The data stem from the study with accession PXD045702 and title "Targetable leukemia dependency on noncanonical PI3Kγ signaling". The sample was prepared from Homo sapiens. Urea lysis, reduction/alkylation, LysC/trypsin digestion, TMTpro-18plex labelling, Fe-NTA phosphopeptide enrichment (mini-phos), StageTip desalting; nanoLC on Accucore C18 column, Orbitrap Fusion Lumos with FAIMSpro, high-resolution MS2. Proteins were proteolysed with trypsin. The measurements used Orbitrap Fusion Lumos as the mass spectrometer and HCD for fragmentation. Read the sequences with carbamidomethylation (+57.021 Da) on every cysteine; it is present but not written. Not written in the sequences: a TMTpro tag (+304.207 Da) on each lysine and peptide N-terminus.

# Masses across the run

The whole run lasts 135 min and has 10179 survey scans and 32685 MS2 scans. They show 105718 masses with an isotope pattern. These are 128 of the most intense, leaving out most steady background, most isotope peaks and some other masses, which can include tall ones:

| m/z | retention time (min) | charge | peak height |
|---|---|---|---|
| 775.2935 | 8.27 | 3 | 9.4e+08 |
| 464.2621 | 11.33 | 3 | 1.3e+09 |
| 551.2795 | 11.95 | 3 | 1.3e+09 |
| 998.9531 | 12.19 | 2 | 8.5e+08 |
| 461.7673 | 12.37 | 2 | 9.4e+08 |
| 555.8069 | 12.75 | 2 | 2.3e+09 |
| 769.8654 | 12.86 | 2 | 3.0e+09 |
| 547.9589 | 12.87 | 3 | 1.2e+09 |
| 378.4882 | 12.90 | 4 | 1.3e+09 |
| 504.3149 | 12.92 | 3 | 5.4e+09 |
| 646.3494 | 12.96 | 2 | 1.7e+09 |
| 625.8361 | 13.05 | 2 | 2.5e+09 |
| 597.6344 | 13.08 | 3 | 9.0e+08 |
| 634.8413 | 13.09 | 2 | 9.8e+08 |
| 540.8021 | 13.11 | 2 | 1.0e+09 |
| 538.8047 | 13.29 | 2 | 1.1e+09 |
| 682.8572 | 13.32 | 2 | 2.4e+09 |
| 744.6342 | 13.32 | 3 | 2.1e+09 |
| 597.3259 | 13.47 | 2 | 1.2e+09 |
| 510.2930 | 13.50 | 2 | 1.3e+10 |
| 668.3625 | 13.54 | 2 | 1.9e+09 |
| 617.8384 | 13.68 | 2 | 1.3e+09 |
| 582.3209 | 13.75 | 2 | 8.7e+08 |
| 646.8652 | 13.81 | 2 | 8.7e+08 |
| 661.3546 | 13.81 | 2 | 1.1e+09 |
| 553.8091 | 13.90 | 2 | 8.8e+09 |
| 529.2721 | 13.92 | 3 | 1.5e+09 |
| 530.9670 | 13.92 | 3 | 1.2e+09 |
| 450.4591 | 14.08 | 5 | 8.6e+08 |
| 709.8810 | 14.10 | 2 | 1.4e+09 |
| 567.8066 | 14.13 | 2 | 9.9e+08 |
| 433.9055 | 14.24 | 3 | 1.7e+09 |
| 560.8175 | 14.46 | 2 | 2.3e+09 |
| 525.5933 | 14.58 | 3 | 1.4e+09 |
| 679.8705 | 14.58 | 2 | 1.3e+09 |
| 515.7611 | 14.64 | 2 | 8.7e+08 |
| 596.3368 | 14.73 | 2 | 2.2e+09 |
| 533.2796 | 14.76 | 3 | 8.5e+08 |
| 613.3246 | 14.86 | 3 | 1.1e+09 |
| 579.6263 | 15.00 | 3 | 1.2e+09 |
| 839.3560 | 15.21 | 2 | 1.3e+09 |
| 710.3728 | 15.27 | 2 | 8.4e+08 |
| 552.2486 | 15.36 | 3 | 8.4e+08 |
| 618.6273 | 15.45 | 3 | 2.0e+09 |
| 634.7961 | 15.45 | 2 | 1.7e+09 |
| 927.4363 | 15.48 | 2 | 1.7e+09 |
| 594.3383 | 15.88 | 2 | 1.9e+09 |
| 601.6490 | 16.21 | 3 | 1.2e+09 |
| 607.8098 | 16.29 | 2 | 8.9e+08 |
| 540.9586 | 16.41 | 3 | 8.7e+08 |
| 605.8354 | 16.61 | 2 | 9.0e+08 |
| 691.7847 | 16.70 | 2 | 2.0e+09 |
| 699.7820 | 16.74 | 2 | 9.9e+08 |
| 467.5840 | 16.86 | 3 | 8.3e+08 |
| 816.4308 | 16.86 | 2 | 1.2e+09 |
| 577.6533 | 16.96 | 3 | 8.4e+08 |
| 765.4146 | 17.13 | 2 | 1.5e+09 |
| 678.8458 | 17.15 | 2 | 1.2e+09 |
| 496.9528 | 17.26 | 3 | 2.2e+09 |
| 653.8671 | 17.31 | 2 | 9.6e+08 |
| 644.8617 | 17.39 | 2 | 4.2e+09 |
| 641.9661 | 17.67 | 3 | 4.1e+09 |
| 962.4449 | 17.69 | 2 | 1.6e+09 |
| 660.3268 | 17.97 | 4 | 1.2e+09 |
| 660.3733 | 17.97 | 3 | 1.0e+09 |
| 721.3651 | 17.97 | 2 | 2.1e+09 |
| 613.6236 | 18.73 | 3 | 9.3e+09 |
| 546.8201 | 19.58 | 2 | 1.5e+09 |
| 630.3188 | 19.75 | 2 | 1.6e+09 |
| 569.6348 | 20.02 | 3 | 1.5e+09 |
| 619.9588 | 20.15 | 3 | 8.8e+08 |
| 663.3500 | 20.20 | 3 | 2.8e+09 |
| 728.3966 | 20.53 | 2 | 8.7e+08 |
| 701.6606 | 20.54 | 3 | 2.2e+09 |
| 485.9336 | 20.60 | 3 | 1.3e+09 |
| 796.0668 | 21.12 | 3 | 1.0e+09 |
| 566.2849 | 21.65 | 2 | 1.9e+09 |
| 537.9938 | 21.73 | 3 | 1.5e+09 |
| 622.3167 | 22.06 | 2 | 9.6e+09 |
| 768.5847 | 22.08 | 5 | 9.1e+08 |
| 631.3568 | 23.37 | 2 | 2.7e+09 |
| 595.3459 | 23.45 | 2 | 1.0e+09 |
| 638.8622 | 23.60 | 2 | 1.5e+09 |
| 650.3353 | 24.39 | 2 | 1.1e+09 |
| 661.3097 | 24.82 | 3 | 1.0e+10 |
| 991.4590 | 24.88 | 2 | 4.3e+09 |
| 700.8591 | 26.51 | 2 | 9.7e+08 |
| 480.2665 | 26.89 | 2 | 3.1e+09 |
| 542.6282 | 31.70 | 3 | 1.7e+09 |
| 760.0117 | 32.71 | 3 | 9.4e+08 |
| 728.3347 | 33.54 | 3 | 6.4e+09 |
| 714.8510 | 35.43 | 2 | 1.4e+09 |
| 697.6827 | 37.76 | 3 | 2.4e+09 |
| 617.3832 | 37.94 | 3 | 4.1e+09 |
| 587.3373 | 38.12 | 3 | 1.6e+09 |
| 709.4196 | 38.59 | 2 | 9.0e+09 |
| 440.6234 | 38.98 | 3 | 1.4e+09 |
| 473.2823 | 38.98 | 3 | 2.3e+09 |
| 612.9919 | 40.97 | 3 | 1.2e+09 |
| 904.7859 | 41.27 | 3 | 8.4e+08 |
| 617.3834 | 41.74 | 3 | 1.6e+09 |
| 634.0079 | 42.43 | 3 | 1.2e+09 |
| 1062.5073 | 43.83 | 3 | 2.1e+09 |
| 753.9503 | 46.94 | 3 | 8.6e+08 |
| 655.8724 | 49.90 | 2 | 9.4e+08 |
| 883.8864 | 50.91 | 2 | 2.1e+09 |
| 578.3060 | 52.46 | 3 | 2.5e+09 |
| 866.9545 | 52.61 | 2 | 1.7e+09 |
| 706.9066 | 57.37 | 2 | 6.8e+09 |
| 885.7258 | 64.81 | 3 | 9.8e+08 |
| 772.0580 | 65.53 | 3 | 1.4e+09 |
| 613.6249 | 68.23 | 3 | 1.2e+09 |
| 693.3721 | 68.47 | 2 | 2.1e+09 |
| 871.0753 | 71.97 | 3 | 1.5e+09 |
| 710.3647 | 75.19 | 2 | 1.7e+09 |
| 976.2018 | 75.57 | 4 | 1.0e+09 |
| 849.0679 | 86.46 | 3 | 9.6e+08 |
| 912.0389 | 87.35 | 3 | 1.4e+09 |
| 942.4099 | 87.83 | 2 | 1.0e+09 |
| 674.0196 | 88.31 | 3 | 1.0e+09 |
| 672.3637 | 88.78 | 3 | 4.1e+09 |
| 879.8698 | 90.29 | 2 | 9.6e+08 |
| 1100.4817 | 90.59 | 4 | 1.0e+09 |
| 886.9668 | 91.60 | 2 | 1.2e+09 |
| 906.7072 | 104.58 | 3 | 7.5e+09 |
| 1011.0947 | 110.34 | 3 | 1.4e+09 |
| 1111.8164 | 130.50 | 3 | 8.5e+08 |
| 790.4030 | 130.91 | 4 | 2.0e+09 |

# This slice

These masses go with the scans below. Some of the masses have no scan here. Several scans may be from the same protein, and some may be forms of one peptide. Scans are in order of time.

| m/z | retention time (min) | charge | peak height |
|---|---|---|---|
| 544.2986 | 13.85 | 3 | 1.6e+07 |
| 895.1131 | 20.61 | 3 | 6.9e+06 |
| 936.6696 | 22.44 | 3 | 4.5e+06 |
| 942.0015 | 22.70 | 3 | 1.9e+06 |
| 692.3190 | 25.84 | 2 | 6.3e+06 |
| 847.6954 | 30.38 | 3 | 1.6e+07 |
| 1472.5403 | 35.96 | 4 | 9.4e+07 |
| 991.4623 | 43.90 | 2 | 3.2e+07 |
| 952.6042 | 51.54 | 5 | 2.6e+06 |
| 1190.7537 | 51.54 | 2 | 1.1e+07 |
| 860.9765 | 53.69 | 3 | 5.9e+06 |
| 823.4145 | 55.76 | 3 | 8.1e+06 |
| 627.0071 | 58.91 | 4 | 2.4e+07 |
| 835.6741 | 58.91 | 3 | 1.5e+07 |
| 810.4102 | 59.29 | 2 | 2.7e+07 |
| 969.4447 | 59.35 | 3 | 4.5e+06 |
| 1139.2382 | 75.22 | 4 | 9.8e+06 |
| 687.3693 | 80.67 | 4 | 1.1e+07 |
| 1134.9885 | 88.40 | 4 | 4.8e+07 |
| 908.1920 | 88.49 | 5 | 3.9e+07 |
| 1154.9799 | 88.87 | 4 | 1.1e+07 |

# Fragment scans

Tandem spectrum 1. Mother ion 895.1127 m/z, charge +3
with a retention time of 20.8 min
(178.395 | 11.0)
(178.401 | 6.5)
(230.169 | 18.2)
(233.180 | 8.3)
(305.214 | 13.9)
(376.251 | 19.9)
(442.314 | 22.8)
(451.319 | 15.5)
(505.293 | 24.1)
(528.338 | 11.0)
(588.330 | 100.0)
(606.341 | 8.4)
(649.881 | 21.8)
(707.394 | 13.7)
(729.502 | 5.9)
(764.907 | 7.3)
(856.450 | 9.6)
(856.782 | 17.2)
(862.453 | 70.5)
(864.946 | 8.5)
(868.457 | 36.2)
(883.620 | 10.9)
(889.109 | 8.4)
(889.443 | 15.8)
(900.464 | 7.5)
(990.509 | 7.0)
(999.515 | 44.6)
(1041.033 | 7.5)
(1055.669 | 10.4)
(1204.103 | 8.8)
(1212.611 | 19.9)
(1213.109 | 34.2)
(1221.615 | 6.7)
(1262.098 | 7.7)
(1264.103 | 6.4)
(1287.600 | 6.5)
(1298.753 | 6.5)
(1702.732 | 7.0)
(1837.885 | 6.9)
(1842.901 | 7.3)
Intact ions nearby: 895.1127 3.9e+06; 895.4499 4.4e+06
Best match: AETPT[Phospho]AAEDDNEGDKK [more likely than not, 65%]; AET[Phospho]PTAAEDDNEGDKK [less likely, 35%]
The fragments leave the site open.
Source protein: Eukaryotic translation initiation factor 5B (EIF5B, O60841)
Assigned peaks (first sequence):
305.214  tag ion
376.251  b1
442.314  y2^2
451.319  y1
505.293  b2
528.338  y4^2
588.330  b3-18
606.341  b3
649.881  y6^2
707.394  y7^2
764.907  y8^2
862.453  prec-98^3
864.946  y10^2
883.620  y2
889.109  prec-18^3
889.443  prec-17^3
900.464  y11^2
990.509  y13-98^2
1041.033  y14-98^2
1055.669  y4
1287.600  b10-98
1298.753  y6
1702.732  b14-98

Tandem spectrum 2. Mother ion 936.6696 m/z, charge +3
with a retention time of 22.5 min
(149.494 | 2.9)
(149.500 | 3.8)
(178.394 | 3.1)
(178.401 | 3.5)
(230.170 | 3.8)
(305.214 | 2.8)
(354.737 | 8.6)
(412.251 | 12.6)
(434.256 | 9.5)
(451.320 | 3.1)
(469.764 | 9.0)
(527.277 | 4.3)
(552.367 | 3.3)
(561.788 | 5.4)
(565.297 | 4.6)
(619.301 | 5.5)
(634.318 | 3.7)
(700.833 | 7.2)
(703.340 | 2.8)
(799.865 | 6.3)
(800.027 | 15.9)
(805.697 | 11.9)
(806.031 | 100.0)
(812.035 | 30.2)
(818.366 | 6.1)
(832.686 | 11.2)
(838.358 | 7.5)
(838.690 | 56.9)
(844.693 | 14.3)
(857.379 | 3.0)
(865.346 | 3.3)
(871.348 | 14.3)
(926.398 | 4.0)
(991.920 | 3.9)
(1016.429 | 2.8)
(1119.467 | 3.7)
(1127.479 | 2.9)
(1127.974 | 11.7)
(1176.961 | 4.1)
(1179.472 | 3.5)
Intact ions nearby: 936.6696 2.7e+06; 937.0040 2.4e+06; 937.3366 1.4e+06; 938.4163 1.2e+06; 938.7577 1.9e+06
Best match: EMS[Phospho]S[Phospho]DS[Phospho]EYDS[Phospho]DDDRTK [highly likely, 90%]
Source protein: Eukaryotic translation initiation factor 5B (EIF5B, O60841)
Assigned peaks:
305.214  tag ion
354.737  y3^2
412.251  y4^2
434.256  b1
451.320  y1
469.764  y5^2
527.277  y6^2
552.367  y2
561.788  y7-98^2
565.297  b2
619.301  y8-98^2
634.318  b3-98
700.833  y9-98^2

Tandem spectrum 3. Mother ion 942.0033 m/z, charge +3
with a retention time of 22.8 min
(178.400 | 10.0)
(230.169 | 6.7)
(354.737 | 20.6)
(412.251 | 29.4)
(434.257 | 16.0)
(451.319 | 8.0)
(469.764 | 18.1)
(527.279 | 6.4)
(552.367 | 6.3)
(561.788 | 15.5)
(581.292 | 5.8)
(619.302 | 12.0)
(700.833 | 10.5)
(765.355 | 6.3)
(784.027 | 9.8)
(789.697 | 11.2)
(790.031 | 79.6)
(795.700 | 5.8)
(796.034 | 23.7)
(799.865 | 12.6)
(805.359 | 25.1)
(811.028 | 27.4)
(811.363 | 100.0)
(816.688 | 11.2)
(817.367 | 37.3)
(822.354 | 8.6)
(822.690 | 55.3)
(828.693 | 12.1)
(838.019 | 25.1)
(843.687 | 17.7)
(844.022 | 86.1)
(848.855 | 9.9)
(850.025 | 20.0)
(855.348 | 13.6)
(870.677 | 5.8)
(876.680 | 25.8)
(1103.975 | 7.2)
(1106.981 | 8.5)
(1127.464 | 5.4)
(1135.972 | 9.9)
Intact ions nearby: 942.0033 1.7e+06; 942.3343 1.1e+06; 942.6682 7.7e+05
Relative to scan 2, the neutral mass is about 16.00 Da heavier. Recurring here: scan 2's b1, y1, y2, y3^2, y4^2, y5^2 and y6^2. Shifted by that mass: that scan's b2 to 581.292.
Best match: EM[Oxidation]S[Phospho]S[Phospho]DS[Phospho]EYDS[Phospho]DDDRTK [almost certain, 98%]
Source protein: Eukaryotic translation initiation factor 5B (EIF5B, O60841)
Assigned peaks:
354.737  y3^2
412.251  y4^2
434.257  b1
451.319  y1
469.764  y5^2
527.279  y6^2
552.367  y2
561.788  y7-98^2
581.292  b2
619.302  y8-98^2
700.833  y9-98^2
765.355  y10-98^2
848.855  y11-98^2

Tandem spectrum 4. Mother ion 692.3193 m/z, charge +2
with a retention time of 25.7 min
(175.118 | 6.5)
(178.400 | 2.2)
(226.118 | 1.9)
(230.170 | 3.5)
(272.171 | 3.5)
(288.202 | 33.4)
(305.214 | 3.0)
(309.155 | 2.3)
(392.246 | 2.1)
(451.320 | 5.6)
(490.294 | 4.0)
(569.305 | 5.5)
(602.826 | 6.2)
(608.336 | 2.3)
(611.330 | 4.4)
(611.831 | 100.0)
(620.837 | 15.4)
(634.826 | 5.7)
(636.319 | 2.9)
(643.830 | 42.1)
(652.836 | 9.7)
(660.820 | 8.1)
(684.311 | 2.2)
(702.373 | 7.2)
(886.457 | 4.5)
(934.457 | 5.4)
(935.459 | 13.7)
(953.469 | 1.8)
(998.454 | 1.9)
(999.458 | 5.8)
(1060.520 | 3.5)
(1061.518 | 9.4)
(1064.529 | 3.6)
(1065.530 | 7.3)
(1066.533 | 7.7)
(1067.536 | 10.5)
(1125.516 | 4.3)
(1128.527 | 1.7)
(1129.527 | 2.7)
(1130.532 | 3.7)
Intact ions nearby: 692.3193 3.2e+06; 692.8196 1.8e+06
Best match: SFS[Phospho]M[Oxidation]QDLR [highly likely, 85%]; S[Phospho]FSM[Oxidation]QDLR [less likely, 5%]
The fragments leave the site open.
Source protein: Receptor expression-enhancing protein 4 (REEP4, Q9H6H4)
Assigned peaks (first sequence):
175.118  y1
288.202  y2
305.214  tag ion
392.246  b1
608.336  b3-98
998.454  b6-98

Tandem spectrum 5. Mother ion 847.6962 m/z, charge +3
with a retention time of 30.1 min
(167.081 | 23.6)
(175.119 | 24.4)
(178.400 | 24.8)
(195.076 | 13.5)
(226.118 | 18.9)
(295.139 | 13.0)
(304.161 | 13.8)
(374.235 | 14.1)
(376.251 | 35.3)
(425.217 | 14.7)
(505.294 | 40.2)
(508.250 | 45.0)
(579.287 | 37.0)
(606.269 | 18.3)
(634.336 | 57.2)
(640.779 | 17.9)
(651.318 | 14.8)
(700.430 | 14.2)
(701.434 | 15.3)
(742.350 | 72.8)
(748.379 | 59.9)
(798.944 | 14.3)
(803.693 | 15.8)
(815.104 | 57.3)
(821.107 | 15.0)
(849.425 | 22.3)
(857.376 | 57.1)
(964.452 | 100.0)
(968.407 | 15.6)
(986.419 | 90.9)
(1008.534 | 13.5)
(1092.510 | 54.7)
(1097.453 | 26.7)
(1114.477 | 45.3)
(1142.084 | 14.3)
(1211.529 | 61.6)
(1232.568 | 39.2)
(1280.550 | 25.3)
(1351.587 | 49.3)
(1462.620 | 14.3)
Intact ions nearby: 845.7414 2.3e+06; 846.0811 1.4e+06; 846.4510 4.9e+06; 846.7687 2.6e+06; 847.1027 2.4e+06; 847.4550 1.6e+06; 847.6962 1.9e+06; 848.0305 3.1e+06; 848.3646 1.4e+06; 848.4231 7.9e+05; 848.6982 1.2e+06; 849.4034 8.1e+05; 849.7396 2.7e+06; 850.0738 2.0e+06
Best match: AEENTDQAS[Phospho]PQEDYAGFER [almost certain, 99%]
Source protein: Midasin (MDN1, Q9NU22)
Assigned peaks:
175.119  y1
226.118  y3^2
304.161  y2
376.251  b1
505.294  b2
508.250  y4
579.287  y5
606.269  y10^2
634.336  b3
640.779  y11-98^2
742.350  y6
748.379  b4
849.425  b5
857.376  y7
964.452  b6
968.407  y8-18
986.419  y8
1092.510  b7
1097.453  y9-17
1114.477  y9
1211.529  y10
1232.568  b9-98
1280.550  y11-98
1351.587  y12-98

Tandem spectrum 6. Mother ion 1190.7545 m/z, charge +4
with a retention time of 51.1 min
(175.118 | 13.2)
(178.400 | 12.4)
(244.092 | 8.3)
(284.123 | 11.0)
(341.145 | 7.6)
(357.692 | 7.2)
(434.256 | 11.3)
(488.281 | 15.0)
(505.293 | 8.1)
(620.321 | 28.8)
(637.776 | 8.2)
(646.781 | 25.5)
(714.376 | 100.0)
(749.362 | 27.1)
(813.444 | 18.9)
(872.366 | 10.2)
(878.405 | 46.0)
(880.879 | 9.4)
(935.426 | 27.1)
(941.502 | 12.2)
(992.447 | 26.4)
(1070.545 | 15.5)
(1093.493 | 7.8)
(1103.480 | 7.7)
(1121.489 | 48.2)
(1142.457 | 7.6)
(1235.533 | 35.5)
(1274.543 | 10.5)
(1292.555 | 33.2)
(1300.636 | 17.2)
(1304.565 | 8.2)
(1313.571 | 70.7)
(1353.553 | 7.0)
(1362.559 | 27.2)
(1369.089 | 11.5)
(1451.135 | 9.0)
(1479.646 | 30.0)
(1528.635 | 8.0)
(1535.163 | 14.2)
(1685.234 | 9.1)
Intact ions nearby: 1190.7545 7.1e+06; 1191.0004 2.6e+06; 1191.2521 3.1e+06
Best match: EADEEGGENGPADQGFQPQEEEEREDS[Phospho]DTEEQVPEALER selected as M+1 [almost certain, 98%]
Source protein: Midasin (MDN1, Q9NU22)
Assigned peaks:
175.118  y1
244.092  int(EN)
284.123  int(PAD)
341.145  int(GPAD)
357.692  y6^2
434.256  b1
488.281  y4
505.293  b2
620.321  b3
714.376  y6
749.362  b4
813.444  y7
878.405  b5
935.426  b6
941.502  y8
992.447  b7
1070.545  y9
1093.493  a8
1103.480  b8-18
1121.489  b8
1235.533  b9
1274.543  b10-18
1292.555  b10
1300.636  y11
1313.571  y22-98^2
1353.553  y22-18^2
1362.559  y22^2
1451.135  y24-98^2
1479.646  y25-98^2
1528.635  y25^2
1685.234  y29-98^2

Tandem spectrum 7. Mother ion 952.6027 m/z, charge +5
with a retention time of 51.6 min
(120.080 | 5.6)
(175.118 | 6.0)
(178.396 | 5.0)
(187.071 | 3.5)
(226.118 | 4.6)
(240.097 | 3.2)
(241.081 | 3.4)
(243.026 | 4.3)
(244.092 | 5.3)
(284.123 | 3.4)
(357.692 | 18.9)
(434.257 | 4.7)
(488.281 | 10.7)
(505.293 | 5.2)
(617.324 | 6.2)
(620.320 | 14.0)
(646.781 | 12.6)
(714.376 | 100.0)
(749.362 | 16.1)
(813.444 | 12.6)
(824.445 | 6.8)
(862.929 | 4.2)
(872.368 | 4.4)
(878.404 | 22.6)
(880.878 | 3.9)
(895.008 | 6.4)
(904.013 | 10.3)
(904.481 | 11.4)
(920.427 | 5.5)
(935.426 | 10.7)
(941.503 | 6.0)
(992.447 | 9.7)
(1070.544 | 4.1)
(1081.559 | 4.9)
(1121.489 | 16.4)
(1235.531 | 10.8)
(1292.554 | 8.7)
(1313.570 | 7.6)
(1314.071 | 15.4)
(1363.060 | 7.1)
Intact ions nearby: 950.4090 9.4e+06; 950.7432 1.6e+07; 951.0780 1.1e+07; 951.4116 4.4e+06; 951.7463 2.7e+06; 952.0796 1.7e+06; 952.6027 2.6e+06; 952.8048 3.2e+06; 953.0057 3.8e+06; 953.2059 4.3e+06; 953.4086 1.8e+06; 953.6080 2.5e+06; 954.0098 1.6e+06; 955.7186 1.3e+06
Best match: EADEEGGENGPADQGFQPQEEEEREDS[Phospho]DTEEQVPEALER [more likely than not, 65%]; EADEEGGENGPADQGFQPQEEEEREDSDT[Phospho]EEQVPEALER [less likely, 25%]
The fragments leave the site open.
Source protein: Midasin (MDN1, Q9NU22)
Assigned peaks (first sequence):
120.080  Imm-F
175.118  y1
187.071  int(AD)
226.118  int(QP)
244.092  int(EN)
284.123  int(PAD)
357.692  y6^2
434.257  b1
488.281  y4
505.293  b2
617.324  y5
620.320  b3
714.376  y6
749.362  b4
813.444  y7
878.404  b5
935.426  b6
941.503  y8
992.447  b7
1070.544  y9
1121.489  b8
1235.531  b9
1292.554  b10
1313.570  y22-98^2
1314.071  y22-98^2 13C

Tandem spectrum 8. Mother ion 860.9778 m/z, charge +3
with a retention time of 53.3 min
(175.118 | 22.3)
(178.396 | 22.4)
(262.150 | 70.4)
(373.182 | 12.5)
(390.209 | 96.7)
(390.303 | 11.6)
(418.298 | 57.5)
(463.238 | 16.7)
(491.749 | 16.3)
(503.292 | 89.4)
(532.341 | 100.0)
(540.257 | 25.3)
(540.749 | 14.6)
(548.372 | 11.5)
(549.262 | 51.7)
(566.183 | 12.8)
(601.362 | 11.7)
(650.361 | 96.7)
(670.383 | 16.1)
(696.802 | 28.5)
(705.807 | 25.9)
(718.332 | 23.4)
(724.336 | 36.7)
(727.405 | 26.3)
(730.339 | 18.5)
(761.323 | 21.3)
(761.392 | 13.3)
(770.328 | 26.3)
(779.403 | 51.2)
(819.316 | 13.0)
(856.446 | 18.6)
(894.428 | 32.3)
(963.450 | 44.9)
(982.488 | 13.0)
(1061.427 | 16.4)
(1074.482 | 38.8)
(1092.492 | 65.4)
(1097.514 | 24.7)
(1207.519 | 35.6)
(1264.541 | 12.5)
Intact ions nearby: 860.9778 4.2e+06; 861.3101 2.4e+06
Best match: INS[Phospho]S[Phospho]GES[Phospho]GDES[Phospho]DEFLQSR [highly likely, 95%]
Source protein: Eukaryotic translation initiation factor 5B (EIF5B, O60841)
Assigned peaks:
175.118  y1
262.150  y2
373.182  y3-17
390.209  y3
390.303  a1
418.298  b1
503.292  y4
532.341  b2
601.362  b3-98
650.361  y5
761.392  y6-18
779.403  y6
894.428  y7
963.450  y8-98
1061.427  y8
1092.492  y9-98
1207.519  y10-98
1264.541  y11-98

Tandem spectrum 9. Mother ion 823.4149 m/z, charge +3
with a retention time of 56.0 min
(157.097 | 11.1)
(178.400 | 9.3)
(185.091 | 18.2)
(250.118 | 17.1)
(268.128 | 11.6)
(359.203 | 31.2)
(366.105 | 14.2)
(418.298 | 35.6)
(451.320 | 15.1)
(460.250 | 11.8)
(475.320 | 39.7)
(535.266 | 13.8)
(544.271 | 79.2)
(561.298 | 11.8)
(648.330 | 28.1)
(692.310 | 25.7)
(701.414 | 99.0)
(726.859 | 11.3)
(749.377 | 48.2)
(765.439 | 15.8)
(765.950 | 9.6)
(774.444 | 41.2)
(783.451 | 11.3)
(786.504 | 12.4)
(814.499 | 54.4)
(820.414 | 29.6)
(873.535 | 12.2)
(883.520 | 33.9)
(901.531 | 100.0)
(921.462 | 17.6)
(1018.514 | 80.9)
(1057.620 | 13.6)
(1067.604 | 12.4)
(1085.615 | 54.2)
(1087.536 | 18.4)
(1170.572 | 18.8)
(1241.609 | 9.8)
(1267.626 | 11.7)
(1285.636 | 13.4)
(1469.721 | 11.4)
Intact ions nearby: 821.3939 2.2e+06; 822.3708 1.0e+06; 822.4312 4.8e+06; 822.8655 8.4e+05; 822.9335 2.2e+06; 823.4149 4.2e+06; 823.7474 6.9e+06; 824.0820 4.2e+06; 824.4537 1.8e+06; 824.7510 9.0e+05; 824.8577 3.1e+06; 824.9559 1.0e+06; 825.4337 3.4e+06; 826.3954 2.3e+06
Best match: LGPELSPSPTS[Phospho]PTATSTTPSR [almost certain, 98%]
Source protein: mRNA decay activator protein ZFP36 (ZFP36, P26651)
Assigned peaks:
157.097  int(SP-28)
185.091  int(SP)
359.203  y3
366.105  int(PTS[Phospho])
418.298  b1
460.250  y4
475.320  b2
544.271  y5-17
561.298  y5
648.330  y6
692.310  y13^2
701.414  b4
749.377  y7
786.504  a5
814.499  b5
820.414  y8
873.535  a6
883.520  b6-18
901.531  b6
921.462  y9
1018.514  y10
1057.620  a8
1067.604  b8-18
1085.615  b8
1087.536  y11-98
1285.636  y13-98
1469.721  y15-98

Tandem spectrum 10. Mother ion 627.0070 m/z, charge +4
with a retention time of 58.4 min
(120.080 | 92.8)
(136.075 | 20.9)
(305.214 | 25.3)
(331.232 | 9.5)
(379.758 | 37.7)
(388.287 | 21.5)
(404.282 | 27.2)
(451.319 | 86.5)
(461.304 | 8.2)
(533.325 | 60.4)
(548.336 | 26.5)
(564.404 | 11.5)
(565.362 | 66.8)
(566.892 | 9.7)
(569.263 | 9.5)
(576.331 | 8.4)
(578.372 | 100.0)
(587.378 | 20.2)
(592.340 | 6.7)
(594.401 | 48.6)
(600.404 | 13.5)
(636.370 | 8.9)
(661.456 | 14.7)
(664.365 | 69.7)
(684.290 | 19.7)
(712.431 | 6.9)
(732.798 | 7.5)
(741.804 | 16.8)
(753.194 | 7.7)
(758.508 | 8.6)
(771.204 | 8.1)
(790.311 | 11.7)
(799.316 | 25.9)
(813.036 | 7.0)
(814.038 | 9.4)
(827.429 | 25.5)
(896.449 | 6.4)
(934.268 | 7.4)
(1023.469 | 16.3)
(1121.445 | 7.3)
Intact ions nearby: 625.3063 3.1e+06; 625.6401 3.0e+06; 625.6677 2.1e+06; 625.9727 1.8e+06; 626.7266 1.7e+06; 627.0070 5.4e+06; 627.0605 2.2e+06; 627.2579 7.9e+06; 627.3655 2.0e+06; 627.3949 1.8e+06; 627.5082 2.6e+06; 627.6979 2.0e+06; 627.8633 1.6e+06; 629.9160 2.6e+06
Best match: VEMYS[Phospho]GS[Phospho]DDDDDFNK [almost certain, 99%]
Source protein: Eukaryotic translation initiation factor 5B (EIF5B, O60841)
Assigned peaks:
120.080  Imm-F
136.075  Imm-Y
305.214  tag ion
404.282  b1
451.319  y1
533.325  b2
548.336  y2-17
565.362  y2
636.370  a3
664.365  b3
712.431  y3
827.429  b4
896.449  b5-98

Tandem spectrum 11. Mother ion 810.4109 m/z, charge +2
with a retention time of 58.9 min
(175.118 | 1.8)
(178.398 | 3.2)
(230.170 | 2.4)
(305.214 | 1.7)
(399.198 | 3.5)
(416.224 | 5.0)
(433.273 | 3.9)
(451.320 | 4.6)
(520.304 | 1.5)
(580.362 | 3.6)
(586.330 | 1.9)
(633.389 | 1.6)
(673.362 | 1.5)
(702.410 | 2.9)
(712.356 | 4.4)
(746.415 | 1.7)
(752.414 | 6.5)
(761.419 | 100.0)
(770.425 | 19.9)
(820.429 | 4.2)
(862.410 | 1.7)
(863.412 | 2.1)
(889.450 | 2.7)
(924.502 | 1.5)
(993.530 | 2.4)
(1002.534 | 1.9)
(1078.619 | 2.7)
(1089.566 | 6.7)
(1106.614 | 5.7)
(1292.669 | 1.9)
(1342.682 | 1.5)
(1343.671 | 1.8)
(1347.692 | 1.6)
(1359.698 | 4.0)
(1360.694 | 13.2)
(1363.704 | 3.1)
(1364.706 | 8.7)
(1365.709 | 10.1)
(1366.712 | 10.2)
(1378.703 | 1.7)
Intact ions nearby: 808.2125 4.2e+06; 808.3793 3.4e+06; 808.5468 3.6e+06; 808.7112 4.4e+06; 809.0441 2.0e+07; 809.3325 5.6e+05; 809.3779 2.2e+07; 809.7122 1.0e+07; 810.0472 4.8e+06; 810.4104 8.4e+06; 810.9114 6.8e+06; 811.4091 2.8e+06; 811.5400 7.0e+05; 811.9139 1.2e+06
Best match: QSIS[Phospho]FSGLPSGR [almost certain, 99%]
Source protein: mRNA decay activator protein ZFP36 (ZFP36, P26651)
Assigned peaks:
175.118  y1
305.214  tag ion
399.198  y4-17
416.224  y4
433.273  b1
520.304  b2
586.330  y6
633.389  b3
673.362  y7
702.410  b4-98
761.419  prec-98^2
820.429  y8
889.450  y9-98
993.530  b7-98
1002.534  y10-98
1089.566  y11-98
1106.614  b8-98

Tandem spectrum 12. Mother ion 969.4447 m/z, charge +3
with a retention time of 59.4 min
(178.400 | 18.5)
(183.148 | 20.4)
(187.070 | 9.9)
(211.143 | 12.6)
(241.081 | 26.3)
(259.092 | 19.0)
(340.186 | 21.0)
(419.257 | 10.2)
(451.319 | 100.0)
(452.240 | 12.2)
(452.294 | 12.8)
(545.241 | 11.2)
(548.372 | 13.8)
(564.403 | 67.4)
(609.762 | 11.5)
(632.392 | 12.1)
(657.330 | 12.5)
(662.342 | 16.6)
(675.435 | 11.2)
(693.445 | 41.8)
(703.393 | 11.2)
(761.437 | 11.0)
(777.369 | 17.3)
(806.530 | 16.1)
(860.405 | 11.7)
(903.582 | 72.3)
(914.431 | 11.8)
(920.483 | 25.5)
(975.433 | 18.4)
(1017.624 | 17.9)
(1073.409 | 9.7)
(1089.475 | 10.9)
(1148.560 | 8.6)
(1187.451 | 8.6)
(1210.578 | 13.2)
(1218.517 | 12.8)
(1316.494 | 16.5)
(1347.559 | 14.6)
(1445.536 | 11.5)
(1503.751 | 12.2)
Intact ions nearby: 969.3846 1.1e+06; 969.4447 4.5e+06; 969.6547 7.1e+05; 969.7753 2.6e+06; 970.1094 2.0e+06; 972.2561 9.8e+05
Best match: NGGEDT[Phospho]DNEEGEEENPLEIK [almost certain, 99%]
Source protein: Midasin (MDN1, Q9NU22)
Assigned peaks:
183.148  int(PL-28)
187.070  int(GE)
211.143  int(PL)
241.081  int(EE-18)
259.092  int(EE)
340.186  int(PLE)
419.257  b1
451.319  y1
452.294  y5^2
564.403  y2
662.342  b4
675.435  y3-18
693.445  y3
777.369  b5
806.530  y4
860.405  b6-98
903.582  y5
975.433  b7-98
1017.624  y6
1073.409  b7
1089.475  b8-98
1187.451  b8
1218.517  b9-98
1316.494  b9
1347.559  b10-98
1445.536  b10

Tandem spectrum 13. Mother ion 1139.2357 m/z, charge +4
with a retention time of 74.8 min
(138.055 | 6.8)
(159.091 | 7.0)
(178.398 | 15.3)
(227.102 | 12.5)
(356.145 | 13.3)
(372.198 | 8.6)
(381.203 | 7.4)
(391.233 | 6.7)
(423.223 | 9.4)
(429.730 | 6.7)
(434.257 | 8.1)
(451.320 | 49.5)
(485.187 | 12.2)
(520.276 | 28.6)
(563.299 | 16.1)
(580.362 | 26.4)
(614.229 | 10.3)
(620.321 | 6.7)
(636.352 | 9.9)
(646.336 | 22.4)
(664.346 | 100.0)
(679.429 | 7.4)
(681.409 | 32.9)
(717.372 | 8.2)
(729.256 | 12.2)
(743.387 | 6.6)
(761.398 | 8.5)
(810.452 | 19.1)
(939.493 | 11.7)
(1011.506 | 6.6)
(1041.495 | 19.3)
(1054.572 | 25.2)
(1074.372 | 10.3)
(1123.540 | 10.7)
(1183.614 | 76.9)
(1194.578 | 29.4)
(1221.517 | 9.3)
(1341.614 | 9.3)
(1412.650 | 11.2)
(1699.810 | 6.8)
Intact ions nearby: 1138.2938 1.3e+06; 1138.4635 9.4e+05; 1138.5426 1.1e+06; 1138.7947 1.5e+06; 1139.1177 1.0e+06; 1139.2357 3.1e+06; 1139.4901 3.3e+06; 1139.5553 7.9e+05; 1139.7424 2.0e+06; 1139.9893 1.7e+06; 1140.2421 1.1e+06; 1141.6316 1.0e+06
Best match: EETPPPVEPEEEEDTEDAGLDDWEAM[Oxidation]AS[Phospho]DEETEK selected as M+1 [highly likely, 90%]
Source protein: Eukaryotic translation initiation factor 5B (EIF5B, O60841)
Assigned peaks:
159.091  Imm-W
227.102  int(EP)
356.145  int(EPE)
391.233  int(PPPV)
423.223  int(PPVE)
434.257  b1
451.320  y1
485.187  int(EPEE)
520.276  int(PPPVE)
563.299  b2
580.362  y2
614.229  int(PEEEE)
636.352  a3
646.336  b3-18
664.346  b3
681.409  y3
729.256  int(PEEEED)
743.387  b4-18
761.398  b4
810.452  y4
939.493  y5
1054.572  b7
1123.540  y7-98
1183.614  b8
1194.578  y8-98
1221.517  y7
1341.614  y9-98
1412.650  y10-98

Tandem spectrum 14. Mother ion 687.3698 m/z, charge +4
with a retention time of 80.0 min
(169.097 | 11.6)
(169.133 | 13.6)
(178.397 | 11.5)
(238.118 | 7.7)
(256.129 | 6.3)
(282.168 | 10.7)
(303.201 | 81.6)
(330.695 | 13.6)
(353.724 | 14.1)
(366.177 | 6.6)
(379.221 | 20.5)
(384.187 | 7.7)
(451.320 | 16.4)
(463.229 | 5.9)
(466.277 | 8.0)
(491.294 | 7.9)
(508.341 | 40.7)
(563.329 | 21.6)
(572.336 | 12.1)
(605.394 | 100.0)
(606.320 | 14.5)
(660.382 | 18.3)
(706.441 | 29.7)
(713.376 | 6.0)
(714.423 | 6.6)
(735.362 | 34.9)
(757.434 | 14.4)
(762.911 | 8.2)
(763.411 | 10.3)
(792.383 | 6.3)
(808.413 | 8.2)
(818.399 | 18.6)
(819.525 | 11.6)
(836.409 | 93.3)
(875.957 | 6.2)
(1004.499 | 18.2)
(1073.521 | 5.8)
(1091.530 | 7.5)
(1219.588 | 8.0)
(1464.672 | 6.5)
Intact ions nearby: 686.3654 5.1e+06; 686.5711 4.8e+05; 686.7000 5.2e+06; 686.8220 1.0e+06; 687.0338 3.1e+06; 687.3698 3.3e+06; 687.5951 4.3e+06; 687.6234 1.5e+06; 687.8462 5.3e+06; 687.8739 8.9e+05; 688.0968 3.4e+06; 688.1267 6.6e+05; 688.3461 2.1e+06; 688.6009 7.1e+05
Best match: SPT[Phospho]PPPTLHLVPEPAAPPPPPPR [more likely than not, 65%]; S[Phospho]PTPPPTLHLVPEPAAPPPPPPR [less likely, 20%]
The fragments leave the site open.
Source protein: BRD4-interacting chromatin-remodeling complex-associated protein (BICRA, Q9NZM4)
Assigned peaks (first sequence):
282.168  y5^2
330.695  y6^2
379.221  y7^2
466.277  y4
563.329  y5
572.336  b3-98
660.382  y6
713.376  b10^2
757.434  y7
762.911  b11^2
763.411  b11^2 13C
875.957  b13^2

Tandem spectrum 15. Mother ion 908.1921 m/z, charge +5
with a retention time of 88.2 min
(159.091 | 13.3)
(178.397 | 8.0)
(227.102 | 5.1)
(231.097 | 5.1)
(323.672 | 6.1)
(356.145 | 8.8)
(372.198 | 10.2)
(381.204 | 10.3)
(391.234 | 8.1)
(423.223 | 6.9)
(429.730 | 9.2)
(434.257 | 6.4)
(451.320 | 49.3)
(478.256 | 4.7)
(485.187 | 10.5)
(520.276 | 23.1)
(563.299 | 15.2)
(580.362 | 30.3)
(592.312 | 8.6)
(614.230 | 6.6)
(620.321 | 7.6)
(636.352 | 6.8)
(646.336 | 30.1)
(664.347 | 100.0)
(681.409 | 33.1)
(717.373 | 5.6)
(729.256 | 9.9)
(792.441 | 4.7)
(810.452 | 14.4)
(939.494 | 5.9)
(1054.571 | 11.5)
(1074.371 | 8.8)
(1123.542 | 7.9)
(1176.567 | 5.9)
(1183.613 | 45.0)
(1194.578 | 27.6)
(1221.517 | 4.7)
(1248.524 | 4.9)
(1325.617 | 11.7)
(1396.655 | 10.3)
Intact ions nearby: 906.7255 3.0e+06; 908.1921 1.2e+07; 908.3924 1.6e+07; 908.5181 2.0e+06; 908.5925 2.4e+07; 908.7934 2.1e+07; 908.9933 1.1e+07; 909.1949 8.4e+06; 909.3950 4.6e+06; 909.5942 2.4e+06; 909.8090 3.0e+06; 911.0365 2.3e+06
Best match: EETPPPVEPEEEEDTEDAGLDDWEAMAS[Phospho]DEETEK [highly likely, 90%]
Source protein: Eukaryotic translation initiation factor 5B (EIF5B, O60841)
Assigned peaks:
159.091  Imm-W
227.102  int(EP)
231.097  int(ET)
356.145  int(EPE)
391.234  int(PPPV)
423.223  int(PPVE)
434.257  b1
451.320  y1
485.187  int(EPEE)
520.276  int(PPPVE)
563.299  b2
580.362  y2
614.230  int(PEEEE)
636.352  a3
646.336  b3-18
664.347  b3
681.409  y3
729.256  int(PEEEED)
792.441  y4-18
810.452  y4
939.494  y5
1054.571  b7
1123.542  y7-98
1183.613  b8
1194.578  y8-98
1221.517  y7
1325.617  y9-98
1396.655  y10-98

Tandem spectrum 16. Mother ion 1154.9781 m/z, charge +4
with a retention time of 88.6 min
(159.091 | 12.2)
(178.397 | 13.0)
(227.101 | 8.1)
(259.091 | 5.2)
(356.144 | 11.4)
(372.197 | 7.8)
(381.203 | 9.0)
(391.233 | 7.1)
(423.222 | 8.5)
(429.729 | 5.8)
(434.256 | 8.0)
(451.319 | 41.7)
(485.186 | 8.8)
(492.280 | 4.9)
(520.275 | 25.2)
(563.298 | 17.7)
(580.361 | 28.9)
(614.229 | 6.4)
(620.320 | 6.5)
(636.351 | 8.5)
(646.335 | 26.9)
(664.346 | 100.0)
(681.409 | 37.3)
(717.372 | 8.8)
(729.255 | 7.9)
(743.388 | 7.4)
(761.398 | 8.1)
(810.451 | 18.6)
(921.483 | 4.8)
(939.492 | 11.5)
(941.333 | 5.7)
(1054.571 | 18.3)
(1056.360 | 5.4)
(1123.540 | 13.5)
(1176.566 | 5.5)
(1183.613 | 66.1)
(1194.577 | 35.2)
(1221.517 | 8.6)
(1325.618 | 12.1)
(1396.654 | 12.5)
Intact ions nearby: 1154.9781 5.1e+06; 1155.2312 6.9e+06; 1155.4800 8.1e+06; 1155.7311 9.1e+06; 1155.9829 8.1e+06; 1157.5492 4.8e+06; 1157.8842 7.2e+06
Relative to scan 15, this peptide measures about 79.96 Da heavier. Shared peaks include scan 15's b7, b8, y1, y2, y3, y4, y5 and y7.
Best match: EETPPPVEPEEEEDT[Phospho]EDAGLDDWEAMAS[Phospho]DEETEK [highly likely, 90%]
Source protein: Eukaryotic translation initiation factor 5B (EIF5B, O60841)
Assigned peaks:
159.091  Imm-W
227.101  int(EP)
259.091  int(EE)
356.144  int(EPE)
391.233  int(PPPV)
423.222  int(PPVE)
434.256  b1
451.319  y1
485.186  int(EPEE)
520.275  int(PPPVE)
563.298  b2
580.361  y2
614.229  int(PEEEE)
636.351  a3
646.335  b3-18
664.346  b3
681.409  y3
729.255  int(PEEEED)
743.388  b4-18
761.398  b4
810.451  y4
921.483  y5-18
939.492  y5
1054.571  b7
1123.540  y7-98
1183.613  b8
1194.577  y8-98
1221.517  y7
1325.618  y9-98
1396.654  y10-98

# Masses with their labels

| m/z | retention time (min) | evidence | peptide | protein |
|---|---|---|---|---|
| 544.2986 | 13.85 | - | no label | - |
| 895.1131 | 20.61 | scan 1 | AETPT[Phospho]AAEDDNEGDKK (site uncertain) | EIF5B |
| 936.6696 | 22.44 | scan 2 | EMS[Phospho]S[Phospho]DS[Phospho]EYDS[Phospho]DDDRTK | EIF5B |
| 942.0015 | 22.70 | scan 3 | EM[Oxidation]S[Phospho]S[Phospho]DS[Phospho]EYDS[Phospho]DDDRTK | EIF5B |
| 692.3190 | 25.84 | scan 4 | SFS[Phospho]M[Oxidation]QDLR (site uncertain) | REEP4 |
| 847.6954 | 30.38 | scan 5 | AEENTDQAS[Phospho]PQEDYAGFER | MDN1 |
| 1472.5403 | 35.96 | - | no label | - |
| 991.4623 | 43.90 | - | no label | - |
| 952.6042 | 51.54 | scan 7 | EADEEGGENGPADQGFQPQEEEEREDS[Phospho]DTEEQVPEALER (site uncertain) | MDN1 |
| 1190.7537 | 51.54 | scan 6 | EADEEGGENGPADQGFQPQEEEEREDS[Phospho]DTEEQVPEALER selected as M+1 | MDN1 |
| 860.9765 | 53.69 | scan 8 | INS[Phospho]S[Phospho]GES[Phospho]GDES[Phospho]DEFLQSR | EIF5B |
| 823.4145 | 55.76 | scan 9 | LGPELSPSPTS[Phospho]PTATSTTPSR | ZFP36 |
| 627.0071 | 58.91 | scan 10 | VEMYS[Phospho]GS[Phospho]DDDDDFNK | EIF5B |
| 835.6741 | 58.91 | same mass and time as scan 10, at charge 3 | VEMYS[Phospho]GS[Phospho]DDDDDFNK | EIF5B |
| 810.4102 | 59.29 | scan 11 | QSIS[Phospho]FSGLPSGR | ZFP36 |
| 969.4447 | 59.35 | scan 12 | NGGEDT[Phospho]DNEEGEEENPLEIK | MDN1 |
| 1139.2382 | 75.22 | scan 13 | EETPPPVEPEEEEDTEDAGLDDWEAM[Oxidation]AS[Phospho]DEETEK selected as M+1 | EIF5B |
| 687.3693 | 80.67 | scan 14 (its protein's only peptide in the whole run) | SPT[Phospho]PPPTLHLVPEPAAPPPPPPR (site uncertain) | BICRA (rests on one peptide) |
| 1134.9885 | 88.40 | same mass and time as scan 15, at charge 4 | EETPPPVEPEEEEDTEDAGLDDWEAMAS[Phospho]DEETEK | EIF5B |
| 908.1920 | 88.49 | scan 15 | EETPPPVEPEEEEDTEDAGLDDWEAMAS[Phospho]DEETEK | EIF5B |
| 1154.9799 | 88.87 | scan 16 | EETPPPVEPEEEEDT[Phospho]EDAGLDDWEAMAS[Phospho]DEETEK | EIF5B |

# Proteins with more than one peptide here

- Scans 1, 2, 3, 8, 10, 13, 15 and 16: 5 peptides of Eukaryotic translation initiation factor 5B (EIF5B, O60841). These scans cover residues 131-145, 180-197, 299-314, 484-517 and 586-601 of its 1220 residues.
- Scans 5, 6, 7 and 12: 3 peptides of Midasin (MDN1, Q9NU22). These scans cover residues 4530-4548, 4893-4912 and 4989-5027 of its 5596 residues.
- Scans 9 and 11: 2 peptides of mRNA decay activator protein ZFP36 (ZFP36, P26651). These scans cover residues 83-103 and 183-194 of its 326 residues.